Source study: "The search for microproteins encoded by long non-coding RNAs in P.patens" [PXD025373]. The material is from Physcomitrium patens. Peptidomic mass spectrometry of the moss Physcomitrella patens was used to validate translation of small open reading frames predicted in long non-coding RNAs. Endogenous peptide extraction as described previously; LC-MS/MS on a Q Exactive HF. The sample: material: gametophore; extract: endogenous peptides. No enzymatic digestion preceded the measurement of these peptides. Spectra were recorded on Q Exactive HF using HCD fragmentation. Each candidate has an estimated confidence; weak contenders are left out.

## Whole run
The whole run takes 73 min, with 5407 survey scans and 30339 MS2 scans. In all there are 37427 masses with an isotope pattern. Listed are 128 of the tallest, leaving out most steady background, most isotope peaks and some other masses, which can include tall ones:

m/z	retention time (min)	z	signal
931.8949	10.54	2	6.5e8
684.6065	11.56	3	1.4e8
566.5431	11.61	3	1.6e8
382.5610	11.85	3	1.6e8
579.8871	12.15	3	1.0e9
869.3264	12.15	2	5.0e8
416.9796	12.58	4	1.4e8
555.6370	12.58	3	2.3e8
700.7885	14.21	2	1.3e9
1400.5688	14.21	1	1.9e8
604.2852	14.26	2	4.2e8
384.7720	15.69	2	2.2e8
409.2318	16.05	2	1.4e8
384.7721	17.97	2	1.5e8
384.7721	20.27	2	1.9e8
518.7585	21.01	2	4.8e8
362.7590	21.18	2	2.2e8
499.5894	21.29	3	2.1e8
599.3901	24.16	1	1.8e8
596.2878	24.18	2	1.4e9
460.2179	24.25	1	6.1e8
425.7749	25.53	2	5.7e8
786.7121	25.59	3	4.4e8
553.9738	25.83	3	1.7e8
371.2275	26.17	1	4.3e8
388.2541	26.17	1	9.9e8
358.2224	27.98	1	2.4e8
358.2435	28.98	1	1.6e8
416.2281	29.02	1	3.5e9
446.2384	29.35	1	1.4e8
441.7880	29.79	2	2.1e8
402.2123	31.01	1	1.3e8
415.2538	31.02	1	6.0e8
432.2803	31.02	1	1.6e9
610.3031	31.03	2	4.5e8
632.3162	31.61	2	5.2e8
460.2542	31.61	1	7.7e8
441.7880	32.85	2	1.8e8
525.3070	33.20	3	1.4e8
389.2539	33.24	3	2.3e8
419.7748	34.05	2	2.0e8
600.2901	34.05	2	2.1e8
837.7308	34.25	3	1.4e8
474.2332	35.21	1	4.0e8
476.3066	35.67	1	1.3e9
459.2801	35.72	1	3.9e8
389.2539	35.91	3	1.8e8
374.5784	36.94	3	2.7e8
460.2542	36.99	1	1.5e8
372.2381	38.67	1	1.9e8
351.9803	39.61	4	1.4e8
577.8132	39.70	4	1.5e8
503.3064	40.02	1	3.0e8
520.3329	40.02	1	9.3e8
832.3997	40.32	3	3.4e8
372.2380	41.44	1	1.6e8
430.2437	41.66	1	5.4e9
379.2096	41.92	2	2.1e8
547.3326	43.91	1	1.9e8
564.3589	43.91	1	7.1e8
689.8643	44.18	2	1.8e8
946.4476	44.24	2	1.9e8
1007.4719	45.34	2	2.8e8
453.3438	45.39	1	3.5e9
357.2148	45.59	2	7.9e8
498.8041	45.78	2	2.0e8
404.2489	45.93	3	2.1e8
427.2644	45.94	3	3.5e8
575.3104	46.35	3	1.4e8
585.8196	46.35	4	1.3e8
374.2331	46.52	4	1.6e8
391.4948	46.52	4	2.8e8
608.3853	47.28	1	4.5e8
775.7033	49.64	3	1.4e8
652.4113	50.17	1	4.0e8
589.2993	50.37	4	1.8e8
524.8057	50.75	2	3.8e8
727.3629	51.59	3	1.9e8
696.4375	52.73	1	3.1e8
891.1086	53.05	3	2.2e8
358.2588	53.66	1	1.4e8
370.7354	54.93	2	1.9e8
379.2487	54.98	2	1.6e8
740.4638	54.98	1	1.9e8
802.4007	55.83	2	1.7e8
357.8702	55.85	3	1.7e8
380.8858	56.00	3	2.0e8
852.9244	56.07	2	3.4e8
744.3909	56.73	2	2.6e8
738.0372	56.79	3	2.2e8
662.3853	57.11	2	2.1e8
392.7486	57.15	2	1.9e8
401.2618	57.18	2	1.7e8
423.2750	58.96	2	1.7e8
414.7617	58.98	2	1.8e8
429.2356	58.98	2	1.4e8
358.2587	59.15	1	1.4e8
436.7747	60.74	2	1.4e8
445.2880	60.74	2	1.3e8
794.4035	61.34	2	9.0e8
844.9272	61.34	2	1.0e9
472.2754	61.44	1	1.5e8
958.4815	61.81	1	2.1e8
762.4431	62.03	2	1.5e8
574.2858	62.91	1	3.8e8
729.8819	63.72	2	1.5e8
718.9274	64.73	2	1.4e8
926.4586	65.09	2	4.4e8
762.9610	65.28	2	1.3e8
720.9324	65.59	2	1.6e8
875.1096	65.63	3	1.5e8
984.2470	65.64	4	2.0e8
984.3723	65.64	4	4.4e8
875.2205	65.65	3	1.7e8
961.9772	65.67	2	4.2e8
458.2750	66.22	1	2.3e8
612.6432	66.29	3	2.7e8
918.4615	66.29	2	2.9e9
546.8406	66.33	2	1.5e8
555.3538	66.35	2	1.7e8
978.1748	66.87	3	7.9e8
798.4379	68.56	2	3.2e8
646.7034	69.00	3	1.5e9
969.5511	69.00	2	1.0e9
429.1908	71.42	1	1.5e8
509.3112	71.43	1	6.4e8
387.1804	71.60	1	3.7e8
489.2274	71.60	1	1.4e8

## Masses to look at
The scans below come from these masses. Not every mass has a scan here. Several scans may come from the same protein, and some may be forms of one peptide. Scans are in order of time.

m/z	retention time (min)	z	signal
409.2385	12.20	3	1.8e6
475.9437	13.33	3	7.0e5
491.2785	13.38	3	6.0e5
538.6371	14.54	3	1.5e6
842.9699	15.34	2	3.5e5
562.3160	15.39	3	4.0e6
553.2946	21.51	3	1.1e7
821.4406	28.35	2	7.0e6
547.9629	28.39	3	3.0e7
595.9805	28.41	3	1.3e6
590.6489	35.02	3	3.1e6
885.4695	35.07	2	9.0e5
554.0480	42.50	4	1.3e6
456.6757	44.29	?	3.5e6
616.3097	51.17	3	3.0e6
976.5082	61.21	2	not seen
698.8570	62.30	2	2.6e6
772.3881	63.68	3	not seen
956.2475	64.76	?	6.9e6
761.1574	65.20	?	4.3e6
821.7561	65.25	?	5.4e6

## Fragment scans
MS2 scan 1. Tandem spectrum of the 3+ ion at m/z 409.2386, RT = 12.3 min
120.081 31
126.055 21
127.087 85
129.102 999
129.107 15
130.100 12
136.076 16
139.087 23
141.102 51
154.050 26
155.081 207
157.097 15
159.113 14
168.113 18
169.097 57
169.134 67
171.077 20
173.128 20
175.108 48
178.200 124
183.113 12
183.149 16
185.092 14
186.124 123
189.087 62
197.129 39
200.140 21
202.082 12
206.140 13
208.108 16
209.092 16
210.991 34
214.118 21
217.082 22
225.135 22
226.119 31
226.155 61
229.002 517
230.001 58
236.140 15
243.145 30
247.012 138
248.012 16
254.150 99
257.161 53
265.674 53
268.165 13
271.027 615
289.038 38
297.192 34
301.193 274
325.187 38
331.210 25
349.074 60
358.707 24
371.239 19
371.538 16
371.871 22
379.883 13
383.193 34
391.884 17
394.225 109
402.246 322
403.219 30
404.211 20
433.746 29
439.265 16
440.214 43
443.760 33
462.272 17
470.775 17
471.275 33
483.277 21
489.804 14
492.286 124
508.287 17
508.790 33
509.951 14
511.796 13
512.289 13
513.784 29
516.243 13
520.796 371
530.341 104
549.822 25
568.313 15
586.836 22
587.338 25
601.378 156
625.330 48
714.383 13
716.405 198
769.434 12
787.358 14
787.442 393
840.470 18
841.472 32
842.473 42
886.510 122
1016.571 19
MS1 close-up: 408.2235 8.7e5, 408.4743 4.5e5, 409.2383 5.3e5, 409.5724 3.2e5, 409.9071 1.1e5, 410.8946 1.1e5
Ranked matches:
1. GKGPVADAKARVG (99%)
Fragment matches: [(787.442, "y8+"), (520.796, "y11++"), (402.246, "y4+"), (301.193, "y6++"), (716.405, "y7+"), (601.378, "y6+"), (492.286, "y10++"), (186.124, "b2+"), (886.510, "y9+"), (394.225, "y8++"), (530.341, "y5+"), (254.150, "GPV internal"), (169.097, "b2-NH3+"), (257.161, "y5-NH3++"), (265.674, "y5++"), (625.330, "b7+"), (175.108, "y2+"), (325.187, "GPVA internal"), (383.193, "PVAD internal"), (443.760, "y9++"), (226.119, "b3-NH3+"), (243.145, "b3+"), (331.210, "y3+"), (358.707, "y7++"), (225.135, "b3-H2O+"), (483.277, "y10-H2O++"), (168.113, "b2-H2O+"), (439.265, "b5+"), (157.097, "y2-H2O+"), (268.165, "PVA internal"), (511.796, "y11-H2O++"), (769.434, "y8-H2O+")]

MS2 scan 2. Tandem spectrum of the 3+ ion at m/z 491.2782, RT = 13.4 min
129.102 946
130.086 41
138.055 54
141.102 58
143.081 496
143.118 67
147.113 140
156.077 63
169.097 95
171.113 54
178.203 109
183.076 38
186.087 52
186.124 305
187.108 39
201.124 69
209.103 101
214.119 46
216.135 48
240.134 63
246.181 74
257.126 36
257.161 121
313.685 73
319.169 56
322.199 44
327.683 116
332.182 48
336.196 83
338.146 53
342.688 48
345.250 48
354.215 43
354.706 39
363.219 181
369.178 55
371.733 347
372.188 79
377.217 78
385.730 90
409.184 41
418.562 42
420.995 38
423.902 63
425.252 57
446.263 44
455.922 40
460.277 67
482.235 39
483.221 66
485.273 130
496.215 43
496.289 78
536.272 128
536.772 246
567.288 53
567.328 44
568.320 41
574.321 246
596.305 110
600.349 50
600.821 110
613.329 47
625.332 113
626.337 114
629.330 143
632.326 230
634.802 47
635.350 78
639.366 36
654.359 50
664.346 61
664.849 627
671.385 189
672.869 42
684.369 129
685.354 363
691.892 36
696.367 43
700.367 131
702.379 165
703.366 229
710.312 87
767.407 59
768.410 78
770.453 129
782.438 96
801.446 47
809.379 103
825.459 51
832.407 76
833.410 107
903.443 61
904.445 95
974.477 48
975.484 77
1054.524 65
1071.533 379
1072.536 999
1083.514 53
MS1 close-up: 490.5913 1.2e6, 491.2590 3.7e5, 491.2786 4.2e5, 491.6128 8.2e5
Ranked matches:
1. KSKAGQAVQGAKDLA (99%)
Fragment matches: [(685.354, "y7-NH3+"), (574.321, "y6+"), (671.385, "b7+"), (702.379, "y7+"), (485.273, "parent-H2O+++"), (770.453, "b8+"), (684.369, "y7-H2O+"), (327.683, "b7-NH3++"), (385.730, "b8++"), (336.196, "b7++"), (377.217, "b8-NH3++"), (635.350, "b13++"), (600.349, "b6+"), (654.359, "b7-NH3+"), (342.688, "y7-H2O++"), (216.135, "b2+"), (801.446, "y8+"), (446.263, "y4+"), (691.892, "b14++")]

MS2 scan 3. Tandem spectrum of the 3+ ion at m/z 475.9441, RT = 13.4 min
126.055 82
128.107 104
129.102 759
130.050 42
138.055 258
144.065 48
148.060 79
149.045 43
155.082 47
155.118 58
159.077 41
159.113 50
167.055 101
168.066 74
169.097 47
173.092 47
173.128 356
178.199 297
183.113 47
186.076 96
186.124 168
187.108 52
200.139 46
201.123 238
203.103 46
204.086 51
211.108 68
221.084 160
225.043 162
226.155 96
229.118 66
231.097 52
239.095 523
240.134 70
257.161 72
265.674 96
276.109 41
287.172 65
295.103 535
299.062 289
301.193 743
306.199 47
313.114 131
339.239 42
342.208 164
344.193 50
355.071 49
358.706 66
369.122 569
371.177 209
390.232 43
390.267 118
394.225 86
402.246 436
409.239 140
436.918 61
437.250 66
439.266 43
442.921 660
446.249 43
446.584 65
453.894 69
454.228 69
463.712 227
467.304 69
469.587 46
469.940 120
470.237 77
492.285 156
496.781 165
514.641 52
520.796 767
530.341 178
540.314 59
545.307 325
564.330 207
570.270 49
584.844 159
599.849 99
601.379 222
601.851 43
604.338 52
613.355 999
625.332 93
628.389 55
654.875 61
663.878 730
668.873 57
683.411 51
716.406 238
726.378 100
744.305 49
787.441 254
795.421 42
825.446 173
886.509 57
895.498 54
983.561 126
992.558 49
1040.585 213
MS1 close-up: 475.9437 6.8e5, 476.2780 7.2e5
Against scan 1, the neutral mass is about 200.12 Da heavier. Shared peaks include scan 1's y6++, y7+, y7++, y8+, y8++, y9+, y10++ and y11++. Moved by the same mass: that scan's b7+ to 825.446 (b9+ here).
Ranked matches:
1. VTGKGPVADAKARVG (99%)
Fragment matches: [(613.355, "y13++"), (520.796, "y11++"), (301.193, "y6++"), (663.878, "y14++"), (442.921, "y14+++"), (402.246, "y4+"), (173.128, "a2+"), (787.441, "y8+"), (201.123, "b2+"), (716.406, "y7+"), (601.379, "y6+"), (1040.585, "y11+"), (530.341, "y5+"), (825.446, "b9+"), (186.124, "GK internal"), (584.844, "y12++"), (492.285, "y10++"), (409.239, "y13+++"), (983.561, "y10+"), (469.940, "parent-H2O+++"), (265.674, "y5++"), (394.225, "y8++"), (257.161, "y5-NH3++"), (240.134, "b3-H2O+"), (454.228, "PVADA internal"), (358.706, "y7++"), (287.172, "TGK internal"), (654.875, "y14-H2O++"), (540.314, "b6+"), (886.509, "y9+"), (344.193, "TGKG internal"), (155.082, "GP internal"), (183.113, "b2-H2O+"), (200.139, "AK internal"), (390.232, "y12+++"), (159.077, "TG internal")]

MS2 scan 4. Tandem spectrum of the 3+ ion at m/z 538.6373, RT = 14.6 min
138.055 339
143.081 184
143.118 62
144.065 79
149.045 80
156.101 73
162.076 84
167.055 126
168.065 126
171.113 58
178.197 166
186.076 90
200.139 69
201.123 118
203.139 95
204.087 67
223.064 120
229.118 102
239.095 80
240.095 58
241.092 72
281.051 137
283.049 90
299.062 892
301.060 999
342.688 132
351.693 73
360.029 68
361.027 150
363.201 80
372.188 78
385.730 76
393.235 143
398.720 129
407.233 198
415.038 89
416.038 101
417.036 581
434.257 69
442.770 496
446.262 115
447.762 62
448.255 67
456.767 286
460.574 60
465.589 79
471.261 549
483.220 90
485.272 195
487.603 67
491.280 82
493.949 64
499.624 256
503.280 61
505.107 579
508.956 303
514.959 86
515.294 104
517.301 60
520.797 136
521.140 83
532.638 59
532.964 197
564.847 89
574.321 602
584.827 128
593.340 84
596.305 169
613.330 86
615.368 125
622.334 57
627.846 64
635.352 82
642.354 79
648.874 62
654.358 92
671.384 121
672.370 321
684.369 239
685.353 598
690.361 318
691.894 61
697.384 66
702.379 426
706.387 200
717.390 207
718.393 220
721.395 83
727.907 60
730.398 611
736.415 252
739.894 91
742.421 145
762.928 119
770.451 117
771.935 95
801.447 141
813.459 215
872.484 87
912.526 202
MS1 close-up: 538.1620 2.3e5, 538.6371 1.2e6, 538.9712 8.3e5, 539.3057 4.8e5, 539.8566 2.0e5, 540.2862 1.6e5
Against scan 2, the neutral mass is about 142.08 Da heavier. Shared peaks include that scan's y4+, y6+, y7+ and y8+. Moved by the same mass, divided by the ion's charge: scan 2's b6+ to 742.421 (b8+ here), b7+ to 813.459 (b9+ here), b7++ to 407.233 (b9++ here), b8+ to 912.526 (b10+ here), b8++ to 456.767 (b10++ here).
Ranked matches:
1. AAKSKAGQAVQGAKDLA (99%)
Fragment matches: [(574.321, "y6+"), (685.353, "y7-NH3+"), (702.379, "y7+"), (672.370, "y14++"), (456.767, "b10++"), (736.415, "y15++"), (684.369, "y7-H2O+"), (813.459, "b9+"), (912.526, "b10+"), (706.387, "b15++"), (407.233, "b9++"), (532.964, "parent-NH3+++"), (143.081, "b2+"), (742.421, "b8+"), (801.447, "y8+"), (520.797, "b11++"), (342.688, "y7-H2O++"), (398.720, "b9-NH3++"), (584.827, "b13++"), (762.928, "b16++"), (446.262, "y4+"), (515.294, "y16+++ isotope"), (203.139, "y2+"), (771.935, "y16++"), (872.484, "y9+"), (514.959, "y16+++"), (491.280, "y15+++"), (363.201, "b8-NH3++"), (372.188, "GAKD internal"), (351.693, "y7++"), (448.255, "b10-NH3++"), (697.384, "b15-H2O++"), (447.762, "b10-H2O++"), (648.874, "b14++"), (517.301, "y5+"), (727.907, "y15-NH3++"), (532.638, "parent-H2O+++")]

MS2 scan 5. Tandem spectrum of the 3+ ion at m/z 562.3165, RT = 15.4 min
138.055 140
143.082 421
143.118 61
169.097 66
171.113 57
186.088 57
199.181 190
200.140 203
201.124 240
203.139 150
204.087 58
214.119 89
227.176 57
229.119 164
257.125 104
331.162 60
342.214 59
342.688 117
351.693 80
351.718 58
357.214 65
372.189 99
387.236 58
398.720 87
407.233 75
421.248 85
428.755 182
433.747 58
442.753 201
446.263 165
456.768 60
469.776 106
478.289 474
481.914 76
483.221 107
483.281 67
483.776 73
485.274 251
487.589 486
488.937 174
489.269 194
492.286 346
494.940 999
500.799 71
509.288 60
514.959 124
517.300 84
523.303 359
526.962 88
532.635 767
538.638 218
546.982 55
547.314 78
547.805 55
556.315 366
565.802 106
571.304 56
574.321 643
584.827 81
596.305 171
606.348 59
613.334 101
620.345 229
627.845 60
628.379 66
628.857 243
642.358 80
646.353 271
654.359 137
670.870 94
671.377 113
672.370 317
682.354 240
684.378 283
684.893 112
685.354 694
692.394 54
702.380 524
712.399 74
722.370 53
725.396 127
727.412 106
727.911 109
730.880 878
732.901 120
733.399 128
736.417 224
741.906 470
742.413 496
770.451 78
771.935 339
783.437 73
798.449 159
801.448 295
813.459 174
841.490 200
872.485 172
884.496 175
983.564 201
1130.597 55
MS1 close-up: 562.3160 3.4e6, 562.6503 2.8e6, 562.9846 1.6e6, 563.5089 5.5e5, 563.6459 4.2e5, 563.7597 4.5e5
Against scan 4, this peptide measures about 71.04 Da heavier. Shared peaks include scan 4's y7+, y7++, y8+, y9+, y14++, y15++, y16++ and y16+++. Shifted by that mass, divided by the ion's charge: that scan's b8+ to 813.459 (b9+ here), b9+ to 884.496 (b10+ here), b9++ to 442.753 (b10++ here), b10+ to 983.564 (b11+ here), b10++ to 492.286 (b11++ here).
Ranked matches:
1. AAAKSKAGQAVQGAKDLA (99%)
Fragment matches: [(685.354, "y7-NH3+"), (574.321, "y6+"), (702.380, "y7+"), (742.413, "b16++ isotope"), (741.906, "b16++"), (143.082, "b2+"), (556.315, "b12++"), (492.286, "b11++"), (771.935, "y16++"), (672.370, "y14++"), (801.448, "y8+"), (628.857, "y13++"), (201.124, "DL-CO internal"), (620.345, "b14++"), (736.417, "y15++"), (538.638, "y17+++"), (200.140, "AK internal"), (442.753, "b10++"), (983.564, "b11+"), (884.496, "b10+"), (813.459, "b9+"), (872.485, "y9+"), (446.263, "y4+"), (229.119, "DL internal"), (798.449, "b17++"), (203.139, "y2+"), (733.399, "b16-NH3++"), (514.959, "y16+++"), (732.901, "b16-H2O++"), (342.688, "y7-H2O++"), (727.911, "y15-H2O++ isotope"), (727.412, "y15-H2O++"), (257.125, "AGQ internal"), (372.189, "GAKD internal"), (214.119, "b3+"), (398.720, "b9-NH3++"), (517.300, "y5+"), (584.827, "b13++"), (351.693, "y7++"), (547.314, "b12-H2O++"), (407.233, "b9++"), (783.437, "y8-H2O+"), (483.776, "b11-NH3++"), (483.281, "b11-H2O++"), (628.379, "b7+"), (357.214, "KDL internal"), (143.118, "AV-CO internal"), (342.214, "b4+"), (433.747, "b10-H2O++"), (171.113, "AV internal"), (186.088, "GQ internal"), (547.805, "b12-NH3++")]

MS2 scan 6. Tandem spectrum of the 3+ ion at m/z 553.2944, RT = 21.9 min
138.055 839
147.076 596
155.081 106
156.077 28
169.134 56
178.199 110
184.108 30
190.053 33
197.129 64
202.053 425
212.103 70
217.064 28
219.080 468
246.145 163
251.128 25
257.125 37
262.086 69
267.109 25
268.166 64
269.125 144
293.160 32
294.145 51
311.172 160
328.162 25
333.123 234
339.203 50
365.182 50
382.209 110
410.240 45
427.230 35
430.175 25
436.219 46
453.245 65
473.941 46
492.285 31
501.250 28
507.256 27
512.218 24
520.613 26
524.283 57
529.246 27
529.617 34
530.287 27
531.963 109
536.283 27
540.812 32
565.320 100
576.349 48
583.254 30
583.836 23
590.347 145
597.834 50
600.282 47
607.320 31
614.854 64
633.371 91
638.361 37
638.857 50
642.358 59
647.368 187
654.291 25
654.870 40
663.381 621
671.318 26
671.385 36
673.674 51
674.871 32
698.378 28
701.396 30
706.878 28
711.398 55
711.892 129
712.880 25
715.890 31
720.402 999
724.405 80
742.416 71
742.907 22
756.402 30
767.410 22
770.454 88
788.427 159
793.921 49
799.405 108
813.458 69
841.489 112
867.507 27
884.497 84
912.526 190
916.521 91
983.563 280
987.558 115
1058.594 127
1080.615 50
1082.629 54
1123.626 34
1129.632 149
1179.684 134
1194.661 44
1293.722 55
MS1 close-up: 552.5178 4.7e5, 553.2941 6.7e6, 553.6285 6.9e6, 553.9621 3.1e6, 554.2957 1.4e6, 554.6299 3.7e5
Ranked matches:
1. AM(+15.99)NPVAAAKSKAGQAVQ (99%)
Fragment matches: [(720.402, "y15++"), (663.381, "y14++"), (147.076, "y1+"), (219.080, "b2+"), (333.123, "b3+"), (246.145, "y2+"), (311.172, "NPV internal"), (788.427, "y8+"), (1129.632, "y12+"), (269.125, "b3-CH4SO+"), (711.892, "y15-NH3++"), (1058.594, "y11+"), (987.558, "y10+"), (382.209, "NPVA internal"), (531.963, "parent-CH4SO+++"), (155.081, "b2-CH4SO+"), (565.320, "y12++"), (916.521, "y9+"), (212.103, "NP internal"), (262.086, "M(+15.99)N internal"), (197.129, "PV internal"), (268.166, "PVA internal"), (614.854, "y13++"), (169.134, "PV-CO internal"), (711.398, "y15-H2O++"), (339.203, "PVAA internal"), (793.921, "y16++"), (600.282, "b6+"), (410.240, "PVAAA internal"), (654.870, "y14-NH3++"), (257.125, "AGQ internal"), (427.230, "y4-H2O+"), (529.617, "y16+++"), (607.320, "b13++"), (701.396, "y7+"), (184.108, "NP-CO internal"), (756.402, "b16++"), (583.254, "b6-NH3+"), (501.250, "a5+"), (529.246, "b5+"), (536.283, "b6-CH4SO+"), (671.318, "b7+"), (430.175, "b4+"), (654.291, "b7-NH3+"), (328.162, "AGQA internal"), (512.218, "b5-NH3+")]

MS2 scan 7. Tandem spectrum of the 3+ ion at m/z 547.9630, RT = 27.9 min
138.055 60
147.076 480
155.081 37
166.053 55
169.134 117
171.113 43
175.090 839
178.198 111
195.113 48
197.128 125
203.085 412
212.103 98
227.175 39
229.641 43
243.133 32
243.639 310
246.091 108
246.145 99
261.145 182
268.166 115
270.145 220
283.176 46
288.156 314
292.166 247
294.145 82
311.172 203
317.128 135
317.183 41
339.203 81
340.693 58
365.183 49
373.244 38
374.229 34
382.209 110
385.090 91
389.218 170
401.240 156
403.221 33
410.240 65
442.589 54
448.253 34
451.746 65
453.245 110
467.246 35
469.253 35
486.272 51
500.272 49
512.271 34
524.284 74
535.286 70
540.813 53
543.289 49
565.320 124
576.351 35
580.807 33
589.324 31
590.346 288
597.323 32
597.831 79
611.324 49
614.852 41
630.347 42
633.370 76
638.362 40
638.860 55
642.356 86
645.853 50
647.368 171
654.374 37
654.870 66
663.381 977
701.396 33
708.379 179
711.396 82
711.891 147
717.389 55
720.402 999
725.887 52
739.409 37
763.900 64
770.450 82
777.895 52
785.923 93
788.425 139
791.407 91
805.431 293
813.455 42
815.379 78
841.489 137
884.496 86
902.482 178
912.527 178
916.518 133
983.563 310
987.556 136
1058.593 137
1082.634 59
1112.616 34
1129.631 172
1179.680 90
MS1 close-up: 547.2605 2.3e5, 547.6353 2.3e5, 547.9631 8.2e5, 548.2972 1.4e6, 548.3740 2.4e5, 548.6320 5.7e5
Compared with scan 6, this peptide measures about 15.99 Da lighter. Shared peaks include scan 6's y9+, y10+, y11+, y12+, y12++, y13++, y14++ and y15++. Shifted by that mass, divided by the ion's charge: that scan's b2+ to 203.085, b3+ to 317.128, y16++ to 785.923, y16+++ to 524.284.
Ranked matches:
1. AMNPVAAAKSKAGQAVQ (99%)
Fragment matches: [(720.402, "y15++"), (663.381, "y14++"), (175.090, "a2+"), (147.076, "y1+"), (203.085, "b2+"), (311.172, "NPV internal"), (1129.631, "y12+"), (711.891, "y15-NH3++"), (788.425, "y8+"), (1058.593, "y11+"), (987.556, "y10+"), (317.128, "b3+"), (916.518, "y9+"), (197.128, "PV internal"), (565.320, "y12++"), (169.134, "PV-CO internal"), (268.166, "PVA internal"), (382.209, "NPVA internal"), (246.091, "MN internal"), (246.145, "y2+"), (212.103, "NP internal"), (785.923, "y16++"), (711.396, "y15-H2O++"), (339.203, "PVAA internal"), (524.284, "y16+++"), (654.870, "y14-NH3++"), (410.240, "PVAAA internal"), (442.589, "y14+++"), (171.113, "VA internal"), (317.183, "y3+"), (614.852, "y13++"), (654.374, "y14-H2O++"), (701.396, "y7+")]

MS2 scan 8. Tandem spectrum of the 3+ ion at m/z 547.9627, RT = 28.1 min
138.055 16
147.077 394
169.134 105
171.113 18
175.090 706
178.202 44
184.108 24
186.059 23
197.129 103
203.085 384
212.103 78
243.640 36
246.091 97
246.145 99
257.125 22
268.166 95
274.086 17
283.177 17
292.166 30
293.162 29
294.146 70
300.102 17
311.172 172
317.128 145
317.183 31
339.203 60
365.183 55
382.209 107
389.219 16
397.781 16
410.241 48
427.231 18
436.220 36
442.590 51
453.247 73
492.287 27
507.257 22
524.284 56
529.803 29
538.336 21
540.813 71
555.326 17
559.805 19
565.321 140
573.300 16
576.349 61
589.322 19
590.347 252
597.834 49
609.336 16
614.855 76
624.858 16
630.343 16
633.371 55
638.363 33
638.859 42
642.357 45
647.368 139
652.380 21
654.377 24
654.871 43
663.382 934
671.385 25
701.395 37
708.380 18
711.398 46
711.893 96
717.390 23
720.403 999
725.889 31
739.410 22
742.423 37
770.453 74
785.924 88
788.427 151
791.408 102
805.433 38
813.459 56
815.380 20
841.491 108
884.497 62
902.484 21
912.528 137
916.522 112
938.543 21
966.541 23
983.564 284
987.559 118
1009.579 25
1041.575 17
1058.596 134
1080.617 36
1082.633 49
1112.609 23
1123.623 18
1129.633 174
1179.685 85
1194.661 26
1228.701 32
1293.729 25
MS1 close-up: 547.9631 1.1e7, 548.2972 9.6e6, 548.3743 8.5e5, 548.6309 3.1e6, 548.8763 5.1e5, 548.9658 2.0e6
Same precursor as scan 7 and at about the same time. Shared peaks include that scan's y12+, y12++, y13++, y14++, y14+++, y15++, y16++ and y16+++.
Ranked matches:
1. AMNPVAAAKSKAGQAVQ (99%)
Fragment matches: [(720.403, "y15++"), (663.382, "y14++"), (175.090, "a2+"), (147.077, "y1+"), (203.085, "b2+"), (1129.633, "y12+"), (311.172, "NPV internal"), (788.427, "y8+"), (317.128, "b3+"), (565.321, "y12++"), (1058.596, "y11+"), (987.559, "y10+"), (916.522, "y9+"), (382.209, "NPVA internal"), (169.134, "PV-CO internal"), (197.129, "PV internal"), (246.145, "y2+"), (246.091, "MN internal"), (711.893, "y15-NH3++"), (268.166, "PVA internal"), (785.924, "y16++"), (212.103, "NP internal"), (614.855, "y13++"), (339.203, "PVAA internal"), (524.284, "y16+++"), (442.590, "y14+++"), (410.241, "PVAAA internal"), (711.398, "y15-H2O++"), (654.871, "y14-NH3++"), (701.395, "y7+"), (1228.701, "y13+"), (317.183, "y3+"), (529.803, "y11++"), (184.108, "NP-CO internal"), (654.377, "y14-H2O++"), (1112.609, "y12-NH3+"), (257.125, "AGQ internal"), (538.336, "PVAAAK internal"), (427.231, "y4-H2O+"), (171.113, "VA internal"), (300.102, "b3-NH3+"), (1041.575, "y11-NH3+"), (573.300, "y6+")]

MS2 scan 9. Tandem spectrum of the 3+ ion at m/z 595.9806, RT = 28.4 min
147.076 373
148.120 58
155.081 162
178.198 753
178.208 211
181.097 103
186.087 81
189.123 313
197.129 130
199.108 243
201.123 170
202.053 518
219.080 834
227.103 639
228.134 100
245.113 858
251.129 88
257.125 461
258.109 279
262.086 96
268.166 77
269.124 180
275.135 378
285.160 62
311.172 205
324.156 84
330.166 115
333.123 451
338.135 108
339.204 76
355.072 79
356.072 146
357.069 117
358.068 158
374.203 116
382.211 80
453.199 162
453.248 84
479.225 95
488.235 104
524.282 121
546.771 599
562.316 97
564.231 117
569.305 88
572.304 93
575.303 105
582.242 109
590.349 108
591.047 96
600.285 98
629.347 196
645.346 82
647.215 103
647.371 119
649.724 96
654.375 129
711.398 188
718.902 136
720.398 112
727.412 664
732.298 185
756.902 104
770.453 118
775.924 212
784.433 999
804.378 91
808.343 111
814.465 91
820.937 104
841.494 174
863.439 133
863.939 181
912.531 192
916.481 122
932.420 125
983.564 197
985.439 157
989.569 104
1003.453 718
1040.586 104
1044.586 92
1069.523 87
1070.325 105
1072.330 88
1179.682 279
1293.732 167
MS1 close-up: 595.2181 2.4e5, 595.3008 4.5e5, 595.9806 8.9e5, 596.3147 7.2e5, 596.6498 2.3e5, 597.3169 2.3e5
Compared with scan 6, the neutral mass is about 128.06 Da heavier. Shared peaks include that scan's b2+, b3+ and b6+. Shifted by that mass, divided by the ion's charge: that scan's y1+ to 275.135 (y3+ here), y2+ to 374.203 (y4+ here), y8+ to 916.481 (y10+ here), y9+ to 1044.586 (y11+ here), y12++ to 629.347 (y14++ here).
Ranked matches:
1. AM(+15.99)NPVAAAKSKAGQAVQGA (99%)
Fragment matches: [(784.433, "y17++"), (219.080, "b2+"), (727.412, "y16++"), (257.125, "y3-H2O+"), (333.123, "b3+"), (275.135, "y3+"), (147.076, "y2+"), (258.109, "y3-NH3+"), (775.924, "y17-NH3++"), (311.172, "NPV internal"), (629.347, "y14++"), (269.124, "b3-CH4SO+"), (155.081, "b2-CH4SO+"), (718.902, "y16-NH3++"), (916.481, "y10+"), (374.203, "y4+"), (600.285, "b6+"), (572.304, "y18+++"), (1044.586, "y11+"), (382.211, "NPVA internal"), (268.166, "PVA internal"), (339.204, "PVAA internal")]

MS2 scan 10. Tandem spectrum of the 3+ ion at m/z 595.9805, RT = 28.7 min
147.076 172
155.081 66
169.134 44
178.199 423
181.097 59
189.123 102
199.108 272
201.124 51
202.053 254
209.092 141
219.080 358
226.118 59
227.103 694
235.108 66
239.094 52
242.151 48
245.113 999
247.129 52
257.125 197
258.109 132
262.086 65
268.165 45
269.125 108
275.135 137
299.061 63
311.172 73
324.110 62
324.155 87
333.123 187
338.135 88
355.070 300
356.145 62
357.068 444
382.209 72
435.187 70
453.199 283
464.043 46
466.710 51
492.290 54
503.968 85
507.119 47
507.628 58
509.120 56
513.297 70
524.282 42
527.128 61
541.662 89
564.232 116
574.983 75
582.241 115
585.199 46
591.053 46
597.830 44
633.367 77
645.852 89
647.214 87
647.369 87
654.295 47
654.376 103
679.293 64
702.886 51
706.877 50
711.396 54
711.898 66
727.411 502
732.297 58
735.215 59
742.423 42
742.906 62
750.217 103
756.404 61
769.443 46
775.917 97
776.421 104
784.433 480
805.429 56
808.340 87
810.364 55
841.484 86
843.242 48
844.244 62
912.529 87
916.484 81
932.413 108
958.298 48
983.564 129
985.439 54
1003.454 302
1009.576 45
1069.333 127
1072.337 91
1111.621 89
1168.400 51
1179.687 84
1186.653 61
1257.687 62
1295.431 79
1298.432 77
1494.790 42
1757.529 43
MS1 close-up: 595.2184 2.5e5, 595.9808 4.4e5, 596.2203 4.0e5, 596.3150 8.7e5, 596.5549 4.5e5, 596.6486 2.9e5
Same precursor as scan 9 and at about the same time. The peaks in common include that scan's b2+, b3+, y2+, y3+, y10+, y16++ and y17++.
Ranked matches:
1. AM(+15.99)NPVAAAKSKAGQAVQGA (90%)
Fragment matches: [(727.411, "y16++"), (784.433, "y17++"), (219.080, "b2+"), (257.125, "y3-H2O+"), (333.123, "b3+"), (147.076, "y2+"), (275.135, "y3+"), (258.109, "y3-NH3+"), (269.125, "b3-CH4SO+"), (776.421, "y17-NH3++ isotope"), (775.917, "y17-NH3++"), (916.484, "y10+"), (311.172, "NPV internal"), (382.209, "NPVA internal"), (155.081, "b2-CH4SO+"), (1257.687, "y14+"), (1186.653, "y13+"), (756.404, "b16++"), (242.151, "VAA internal"), (654.295, "b7-NH3+"), (268.165, "PVA internal")]

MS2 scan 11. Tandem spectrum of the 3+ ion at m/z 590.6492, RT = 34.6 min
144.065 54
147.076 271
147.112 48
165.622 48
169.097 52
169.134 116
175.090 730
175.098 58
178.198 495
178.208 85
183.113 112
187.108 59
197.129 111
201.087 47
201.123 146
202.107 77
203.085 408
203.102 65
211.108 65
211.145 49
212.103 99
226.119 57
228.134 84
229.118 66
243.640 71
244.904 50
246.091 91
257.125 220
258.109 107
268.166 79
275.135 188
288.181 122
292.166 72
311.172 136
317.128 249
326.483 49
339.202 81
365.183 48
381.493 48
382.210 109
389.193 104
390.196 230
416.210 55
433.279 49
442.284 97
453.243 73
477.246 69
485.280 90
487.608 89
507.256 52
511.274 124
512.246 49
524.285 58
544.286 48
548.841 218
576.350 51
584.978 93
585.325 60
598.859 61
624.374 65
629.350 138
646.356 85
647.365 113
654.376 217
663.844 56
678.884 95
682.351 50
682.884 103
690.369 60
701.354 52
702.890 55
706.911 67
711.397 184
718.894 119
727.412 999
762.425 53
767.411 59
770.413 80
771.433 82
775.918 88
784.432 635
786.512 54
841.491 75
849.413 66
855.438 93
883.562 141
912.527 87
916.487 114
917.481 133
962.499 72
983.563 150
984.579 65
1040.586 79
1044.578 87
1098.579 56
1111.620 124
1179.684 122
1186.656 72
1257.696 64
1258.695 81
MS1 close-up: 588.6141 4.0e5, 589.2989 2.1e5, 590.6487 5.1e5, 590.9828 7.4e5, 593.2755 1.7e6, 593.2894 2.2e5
Against scan 10, this peptide measures about 15.99 Da lighter. The peaks in common include scan 10's y2+, y3+, y10+, y13+, y14+, y16++ and y17++. Moved by the same mass: scan 10's b2+ to 203.085, b3+ to 317.128.
Ranked matches:
1. AMNPVAAAKSKAGQAVQGA (99%)
Fragment matches: [(727.412, "y16++"), (175.090, "a2+"), (784.432, "y17++"), (203.085, "b2+"), (147.076, "y2+"), (317.128, "b3+"), (257.125, "y3-H2O+"), (275.135, "y3+"), (629.350, "y14++"), (311.172, "NPV internal"), (718.894, "y16-NH3++"), (916.487, "y10+"), (382.210, "NPVA internal"), (258.109, "y3-NH3+"), (678.884, "y15++"), (584.978, "parent-NH3+++"), (775.918, "y17-NH3++"), (1044.578, "y11+"), (339.202, "PVAA internal"), (1258.695, "y14+ isotope"), (268.166, "PVA internal"), (1186.656, "y13+"), (1257.696, "y14+"), (701.354, "y8+")]

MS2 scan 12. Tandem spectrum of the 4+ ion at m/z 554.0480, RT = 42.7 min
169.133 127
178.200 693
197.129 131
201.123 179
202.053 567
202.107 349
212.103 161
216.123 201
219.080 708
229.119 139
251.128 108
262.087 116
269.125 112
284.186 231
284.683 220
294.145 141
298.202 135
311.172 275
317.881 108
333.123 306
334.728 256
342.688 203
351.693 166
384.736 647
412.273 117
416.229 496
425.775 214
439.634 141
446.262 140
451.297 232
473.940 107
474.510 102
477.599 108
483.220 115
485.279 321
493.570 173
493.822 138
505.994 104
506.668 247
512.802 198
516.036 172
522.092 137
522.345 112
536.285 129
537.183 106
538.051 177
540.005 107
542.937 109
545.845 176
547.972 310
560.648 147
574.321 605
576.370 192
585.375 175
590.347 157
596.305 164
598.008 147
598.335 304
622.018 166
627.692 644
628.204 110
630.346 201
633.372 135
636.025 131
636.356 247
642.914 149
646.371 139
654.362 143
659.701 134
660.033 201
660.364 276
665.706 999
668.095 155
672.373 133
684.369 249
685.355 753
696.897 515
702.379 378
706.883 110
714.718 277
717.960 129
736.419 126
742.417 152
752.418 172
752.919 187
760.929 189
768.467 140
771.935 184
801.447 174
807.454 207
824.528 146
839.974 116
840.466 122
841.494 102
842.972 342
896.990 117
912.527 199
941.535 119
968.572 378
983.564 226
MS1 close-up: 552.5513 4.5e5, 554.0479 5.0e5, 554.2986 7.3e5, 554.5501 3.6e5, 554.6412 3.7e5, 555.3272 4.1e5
Relative to scan 9, the neutral mass is about 427.24 Da heavier. Recurring here: that scan's b2+ and b3+. Shifted by that mass, divided by the ion's charge: that scan's y2+ to 574.321 (y6+ here), y3+ to 702.379 (y7+ here), y4+ to 801.447 (y8+ here), y14++ to 842.972 (y18++ here), y18+++ to 714.718 (y22+++ here).
Ranked matches:
1. AM(+15.99)NPVAAAKSKAGQAVQGAKDLA (99%)
Fragment matches: [(665.706, "y21+++"), (685.355, "y7-NH3+"), (219.080, "b2+"), (627.692, "y20+++"), (574.321, "y6+"), (702.379, "y7+"), (842.972, "y18++"), (333.123, "b3+"), (714.718, "y22+++"), (311.172, "NPV internal"), (684.369, "y7-H2O+"), (807.454, "y17++"), (342.688, "y7-H2O++"), (771.935, "y16++"), (538.051, "parent-CH4SO++++"), (801.447, "y8+"), (351.693, "y7++"), (446.262, "y4+"), (672.373, "y14++"), (536.285, "b6-CH4SO+"), (736.419, "y15++"), (269.125, "b3-CH4SO+")]

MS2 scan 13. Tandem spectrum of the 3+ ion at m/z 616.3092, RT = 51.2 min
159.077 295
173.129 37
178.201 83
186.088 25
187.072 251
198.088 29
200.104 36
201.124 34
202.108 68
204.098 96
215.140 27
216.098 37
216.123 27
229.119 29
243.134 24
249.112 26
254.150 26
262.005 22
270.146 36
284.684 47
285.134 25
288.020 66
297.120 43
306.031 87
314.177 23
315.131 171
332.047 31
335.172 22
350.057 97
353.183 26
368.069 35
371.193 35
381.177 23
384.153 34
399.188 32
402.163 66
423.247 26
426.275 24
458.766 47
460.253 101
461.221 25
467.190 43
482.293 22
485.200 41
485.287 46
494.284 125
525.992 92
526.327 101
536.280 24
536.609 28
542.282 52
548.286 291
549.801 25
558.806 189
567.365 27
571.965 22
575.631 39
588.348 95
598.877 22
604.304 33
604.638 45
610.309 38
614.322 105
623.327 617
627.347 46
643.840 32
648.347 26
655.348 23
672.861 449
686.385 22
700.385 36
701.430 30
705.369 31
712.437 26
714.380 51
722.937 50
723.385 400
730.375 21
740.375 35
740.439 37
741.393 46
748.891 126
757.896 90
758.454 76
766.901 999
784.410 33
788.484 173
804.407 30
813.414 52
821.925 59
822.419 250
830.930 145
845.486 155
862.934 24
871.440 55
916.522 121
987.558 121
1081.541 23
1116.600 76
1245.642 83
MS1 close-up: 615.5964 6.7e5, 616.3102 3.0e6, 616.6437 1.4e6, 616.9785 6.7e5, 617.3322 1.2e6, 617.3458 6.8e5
Ranked matches:
1. DAQSTVEEAASGIKGRID (99%)
Fragment matches: [(766.901, "y15++"), (623.327, "y12++"), (672.861, "y13++"), (723.385, "y14++"), (159.077, "a2+"), (187.072, "b2+"), (822.419, "y16-NH3++"), (558.806, "y11++"), (315.131, "b3+"), (845.486, "y8+"), (830.930, "y16++"), (494.284, "y10++"), (916.522, "y9+"), (987.558, "y10+"), (614.322, "y12-H2O++"), (460.253, "y4+"), (588.348, "y5+"), (757.896, "y15-H2O++"), (1245.642, "y12+"), (1116.600, "y11+"), (758.454, "y7+"), (402.163, "b4+"), (821.925, "y16-H2O++"), (714.380, "y14-H2O++"), (458.766, "y9++"), (297.120, "b3-H2O+"), (485.200, "b5-H2O+"), (610.309, "parent-H2O+++"), (216.098, "QS internal"), (173.129, "TV-CO internal"), (740.439, "y7-H2O+"), (200.104, "AQ internal"), (384.153, "b4-H2O+"), (201.124, "TV internal"), (701.430, "y6+"), (198.088, "QS-H2O internal"), (229.119, "y2-H2O+"), (423.247, "y8++"), (549.801, "y11-H2O++")]

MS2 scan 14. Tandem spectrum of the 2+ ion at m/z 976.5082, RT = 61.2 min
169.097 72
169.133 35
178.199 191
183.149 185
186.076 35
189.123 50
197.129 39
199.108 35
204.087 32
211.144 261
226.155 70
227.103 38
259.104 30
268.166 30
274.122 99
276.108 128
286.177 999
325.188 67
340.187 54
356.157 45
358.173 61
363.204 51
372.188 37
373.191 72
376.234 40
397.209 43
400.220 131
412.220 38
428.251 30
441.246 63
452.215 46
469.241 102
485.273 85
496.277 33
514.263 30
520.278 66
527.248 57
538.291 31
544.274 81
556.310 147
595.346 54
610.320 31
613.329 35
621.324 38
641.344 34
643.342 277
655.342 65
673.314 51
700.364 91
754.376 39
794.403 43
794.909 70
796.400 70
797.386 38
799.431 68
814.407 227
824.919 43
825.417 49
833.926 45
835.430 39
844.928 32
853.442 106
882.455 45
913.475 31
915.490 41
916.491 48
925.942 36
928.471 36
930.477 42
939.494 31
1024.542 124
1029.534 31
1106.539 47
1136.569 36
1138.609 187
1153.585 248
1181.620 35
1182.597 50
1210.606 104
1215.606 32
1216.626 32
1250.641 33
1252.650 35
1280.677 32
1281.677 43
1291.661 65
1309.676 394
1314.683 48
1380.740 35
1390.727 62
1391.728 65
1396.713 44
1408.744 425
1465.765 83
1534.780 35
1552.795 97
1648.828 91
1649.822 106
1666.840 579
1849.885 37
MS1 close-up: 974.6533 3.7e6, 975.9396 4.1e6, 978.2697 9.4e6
Ranked matches:
1. GAKDLAGSNPLEGVVGSNPLG (99%)
Fragment matches: [(286.177, "y3+"), (1666.840, "b18+"), (1408.744, "b15+"), (1309.676, "b14+"), (643.342, "y7+"), (211.144, "PL internal"), (1153.585, "b12+"), (814.407, "b9+"), (1138.609, "y12+"), (183.149, "PL-CO internal"), (556.310, "b6+"), (400.220, "y4+"), (1024.542, "b11+"), (1649.822, "b18-NH3+"), (1210.606, "b13+"), (469.241, "y5-H2O+"), (1552.795, "b17+"), (700.364, "b8+"), (1648.828, "b18-H2O+"), (485.273, "b5+"), (1465.765, "b16+"), (544.274, "y6+"), (796.400, "b9-H2O+"), (799.431, "y9+"), (325.188, "NPL internal"), (1391.728, "b15-NH3+"), (1291.661, "b14-H2O+"), (655.342, "b14++"), (1390.727, "b15-H2O+"), (358.173, "VGSN internal"), (527.248, "y6-NH3+"), (340.187, "PLE internal"), (595.346, "PLEGVV internal"), (189.123, "y2+"), (825.417, "b18-NH3++"), (833.926, "b18++"), (882.455, "b19++"), (356.157, "GSNP internal"), (1396.713, "y15+"), (397.209, "PLEG internal"), (1281.677, "a14+"), (824.919, "b18-H2O++"), (930.477, "b20-NH3++"), (412.220, "SNPL internal"), (797.386, "b9-NH3+"), (372.188, "b4+"), (928.471, "y10+"), (1136.569, "b12-NH3+"), (613.329, "b7+"), (1252.650, "y13+"), (1380.740, "a15+"), (1534.780, "b17-H2O+"), (496.277, "PLEGV internal"), (939.494, "y20-NH3++"), (428.251, "AKDL internal"), (259.104, "GSN internal"), (268.166, "y3-H2O+")]

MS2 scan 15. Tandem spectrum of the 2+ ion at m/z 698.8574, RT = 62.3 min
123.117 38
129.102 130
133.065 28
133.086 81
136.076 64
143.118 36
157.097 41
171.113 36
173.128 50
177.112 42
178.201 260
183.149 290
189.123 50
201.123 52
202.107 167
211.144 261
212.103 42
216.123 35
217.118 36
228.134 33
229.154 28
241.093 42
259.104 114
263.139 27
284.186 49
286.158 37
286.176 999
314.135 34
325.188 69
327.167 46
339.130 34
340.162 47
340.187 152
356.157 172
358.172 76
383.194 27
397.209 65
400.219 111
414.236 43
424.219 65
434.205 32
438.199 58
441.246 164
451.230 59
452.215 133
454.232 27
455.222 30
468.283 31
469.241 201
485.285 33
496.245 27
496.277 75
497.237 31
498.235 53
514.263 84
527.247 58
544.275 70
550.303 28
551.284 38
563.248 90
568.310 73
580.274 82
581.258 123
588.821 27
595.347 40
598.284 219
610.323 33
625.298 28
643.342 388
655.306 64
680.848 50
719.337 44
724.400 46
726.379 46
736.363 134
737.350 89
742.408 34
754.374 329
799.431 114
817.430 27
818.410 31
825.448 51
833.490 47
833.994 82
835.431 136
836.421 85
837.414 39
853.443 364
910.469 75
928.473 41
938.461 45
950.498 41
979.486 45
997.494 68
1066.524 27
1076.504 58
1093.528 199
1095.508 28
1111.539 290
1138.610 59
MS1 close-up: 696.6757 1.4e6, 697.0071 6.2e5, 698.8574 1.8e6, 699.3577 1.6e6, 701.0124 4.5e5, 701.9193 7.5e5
Compared with scan 14, this peptide measures about 555.30 Da lighter. The peaks in common include scan 14's y2+, y3+, y4+, y6+, y7+, y9+, y10+ and y12+. Shifted by that mass: scan 14's b9+ to 259.104 (b3+ here), b11+ to 469.241 (b5+ here), b12+ to 598.284 (b6+ here), b13+ to 655.306 (b7+ here), b14+ to 754.374 (b8+ here).
Ranked matches:
1. GSNPLEGVVGSNPLG (99%)
Fragment matches: [(286.176, "y3+"), (643.342, "y7+"), (853.443, "b9+"), (754.374, "b8+"), (183.149, "PL-CO internal"), (1111.539, "b12+"), (211.144, "PL internal"), (598.284, "b6+"), (469.241, "b5+"), (1093.528, "b12-H2O+"), (356.157, "b4+"), (441.246, "a5+"), (340.187, "PLE internal"), (835.431, "b9-H2O+"), (736.363, "b8-H2O+"), (452.215, "b5-NH3+"), (129.102, "GV-CO internal"), (581.258, "b6-NH3+"), (259.104, "b3+"), (799.431, "y9+"), (400.219, "y4+"), (737.350, "b8-NH3+"), (836.421, "b9-NH3+"), (580.274, "b6-H2O+"), (358.172, "VGSN internal"), (910.469, "b10+"), (496.277, "PLEGV internal"), (544.275, "y6+"), (325.188, "NPL internal"), (997.494, "b11+"), (397.209, "PLEG internal"), (655.306, "b7+"), (1138.610, "y12+"), (451.230, "b5-H2O+"), (527.247, "y6-NH3+"), (825.448, "a9+"), (189.123, "y2+"), (724.400, "y8-H2O+"), (726.379, "a8+"), (979.486, "b11-H2O+"), (212.103, "NP internal"), (241.093, "b3-H2O+"), (157.097, "GV internal"), (928.473, "y10+"), (595.347, "PLEGVV internal"), (171.113, "y2-H2O+"), (742.408, "y8+"), (339.130, "b4-NH3+"), (454.232, "NPLE internal"), (383.194, "y4-NH3+")]

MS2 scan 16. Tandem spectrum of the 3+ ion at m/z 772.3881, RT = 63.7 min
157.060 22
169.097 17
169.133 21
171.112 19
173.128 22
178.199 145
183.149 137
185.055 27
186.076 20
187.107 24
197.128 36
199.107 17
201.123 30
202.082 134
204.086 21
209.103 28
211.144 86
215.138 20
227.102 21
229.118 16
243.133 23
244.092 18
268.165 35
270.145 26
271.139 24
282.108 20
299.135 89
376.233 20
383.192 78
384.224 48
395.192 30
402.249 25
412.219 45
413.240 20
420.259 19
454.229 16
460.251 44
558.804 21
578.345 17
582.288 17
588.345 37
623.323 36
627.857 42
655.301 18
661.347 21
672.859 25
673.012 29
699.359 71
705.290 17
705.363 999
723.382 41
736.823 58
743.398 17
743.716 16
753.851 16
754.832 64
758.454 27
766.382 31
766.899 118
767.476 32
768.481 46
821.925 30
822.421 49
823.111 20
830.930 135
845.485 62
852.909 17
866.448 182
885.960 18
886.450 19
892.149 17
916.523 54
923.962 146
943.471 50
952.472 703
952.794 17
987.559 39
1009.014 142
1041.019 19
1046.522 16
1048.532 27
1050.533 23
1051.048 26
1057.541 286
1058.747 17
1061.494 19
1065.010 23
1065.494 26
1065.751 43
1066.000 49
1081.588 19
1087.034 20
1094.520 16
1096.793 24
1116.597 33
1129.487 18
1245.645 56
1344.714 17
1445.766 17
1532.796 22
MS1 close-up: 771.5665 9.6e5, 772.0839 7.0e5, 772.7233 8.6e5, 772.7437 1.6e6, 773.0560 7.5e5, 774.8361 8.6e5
Against scan 13, this peptide measures about 468.24 Da heavier. Shared peaks include that scan's y11+, y11++, y12+, y12++, y13++, y14++, y15++ and y16++. Shifted by that mass: scan 13's b2+ to 655.301 (b7+ here).
Ranked matches:
1. SNPLGDAQSTVEEAASGIKGRID (99%)
Fragment matches: [(705.363, "y21+++"), (952.472, "y19++"), (1057.541, "y21++"), (866.448, "y17++"), (923.962, "y18++"), (1009.014, "y20++"), (183.149, "PL-CO internal"), (830.930, "y16++"), (202.082, "b2+"), (766.899, "y15++"), (299.135, "b3+"), (211.144, "PL internal"), (383.192, "PLGD internal"), (845.485, "y8+"), (1245.645, "y12+"), (916.523, "y9+"), (943.471, "y19-H2O++"), (822.421, "y16-NH3++"), (384.224, "a4+"), (412.219, "b4+"), (460.251, "y4+"), (723.382, "y14++"), (987.559, "y10+"), (588.345, "y5+"), (623.323, "y12++"), (268.165, "PLG internal"), (1116.597, "y11+"), (766.382, "parent-H2O+++"), (395.192, "b4-NH3+"), (201.123, "TV internal"), (821.925, "y16-H2O++"), (673.012, "y20+++"), (185.055, "b2-NH3+"), (758.454, "y7+"), (1048.532, "y21-H2O++"), (672.859, "y13++"), (271.139, "a3+"), (1532.796, "y15+"), (173.128, "TV-CO internal"), (558.804, "y11++"), (282.108, "b3-NH3+"), (171.112, "LG internal"), (655.301, "b7+"), (244.092, "GDA internal"), (1445.766, "y14+"), (582.288, "PLGDAQ internal"), (1344.714, "y13+"), (454.229, "PLGDA internal"), (229.118, "y2-H2O+")]

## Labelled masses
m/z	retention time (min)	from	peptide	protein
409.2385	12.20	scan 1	GKGPVADAKARVG	Uncharacterized protein (A9RXR2)
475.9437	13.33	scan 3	VTGKGPVADAKARVG	Uncharacterized protein (A9RXR2)
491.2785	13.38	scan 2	KSKAGQAVQGAKDLA	Uncharacterized protein (A9RXR2)
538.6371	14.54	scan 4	AAKSKAGQAVQGAKDLA	Uncharacterized protein (A9RXR2)
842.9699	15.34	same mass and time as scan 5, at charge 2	AAAKSKAGQAVQGAKDLA	Uncharacterized protein (A9RXR2)
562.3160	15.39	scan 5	AAAKSKAGQAVQGAKDLA	Uncharacterized protein (A9RXR2)
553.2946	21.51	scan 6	AM(+15.99)NPVAAAKSKAGQAVQ	Uncharacterized protein (A9RXR2)
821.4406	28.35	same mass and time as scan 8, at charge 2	AMNPVAAAKSKAGQAVQ	Uncharacterized protein (A9RXR2)
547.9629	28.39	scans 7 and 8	AMNPVAAAKSKAGQAVQ	Uncharacterized protein (A9RXR2)
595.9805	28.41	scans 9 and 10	AM(+15.99)NPVAAAKSKAGQAVQGA	Uncharacterized protein (A9RXR2)
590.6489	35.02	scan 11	AMNPVAAAKSKAGQAVQGA	Uncharacterized protein (A9RXR2)
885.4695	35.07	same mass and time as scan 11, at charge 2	AMNPVAAAKSKAGQAVQGA	Uncharacterized protein (A9RXR2)
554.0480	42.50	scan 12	AM(+15.99)NPVAAAKSKAGQAVQGAKDLA	Uncharacterized protein (A9RXR2)
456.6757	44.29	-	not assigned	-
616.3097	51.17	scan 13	DAQSTVEEAASGIKGRID	Uncharacterized protein (A9RXR2)
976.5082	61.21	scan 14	GAKDLAGSNPLEGVVGSNPLG	Uncharacterized protein (A9RXR2)
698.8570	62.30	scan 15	GSNPLEGVVGSNPLG	Uncharacterized protein (A9RXR2)
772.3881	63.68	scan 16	SNPLGDAQSTVEEAASGIKGRID	Uncharacterized protein (A9RXR2)
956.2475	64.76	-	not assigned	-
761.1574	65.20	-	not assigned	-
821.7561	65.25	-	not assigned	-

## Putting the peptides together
- Scans 1, 2, 3, 4, 5, 6, 7, 8, 9, 10, 11, 12, 13, 14, 15 and 16: 12 peptides of Uncharacterized protein (LOC112291085, A9RXR2). These scans cover residues 87-142 and 158-172 of its 306 residues.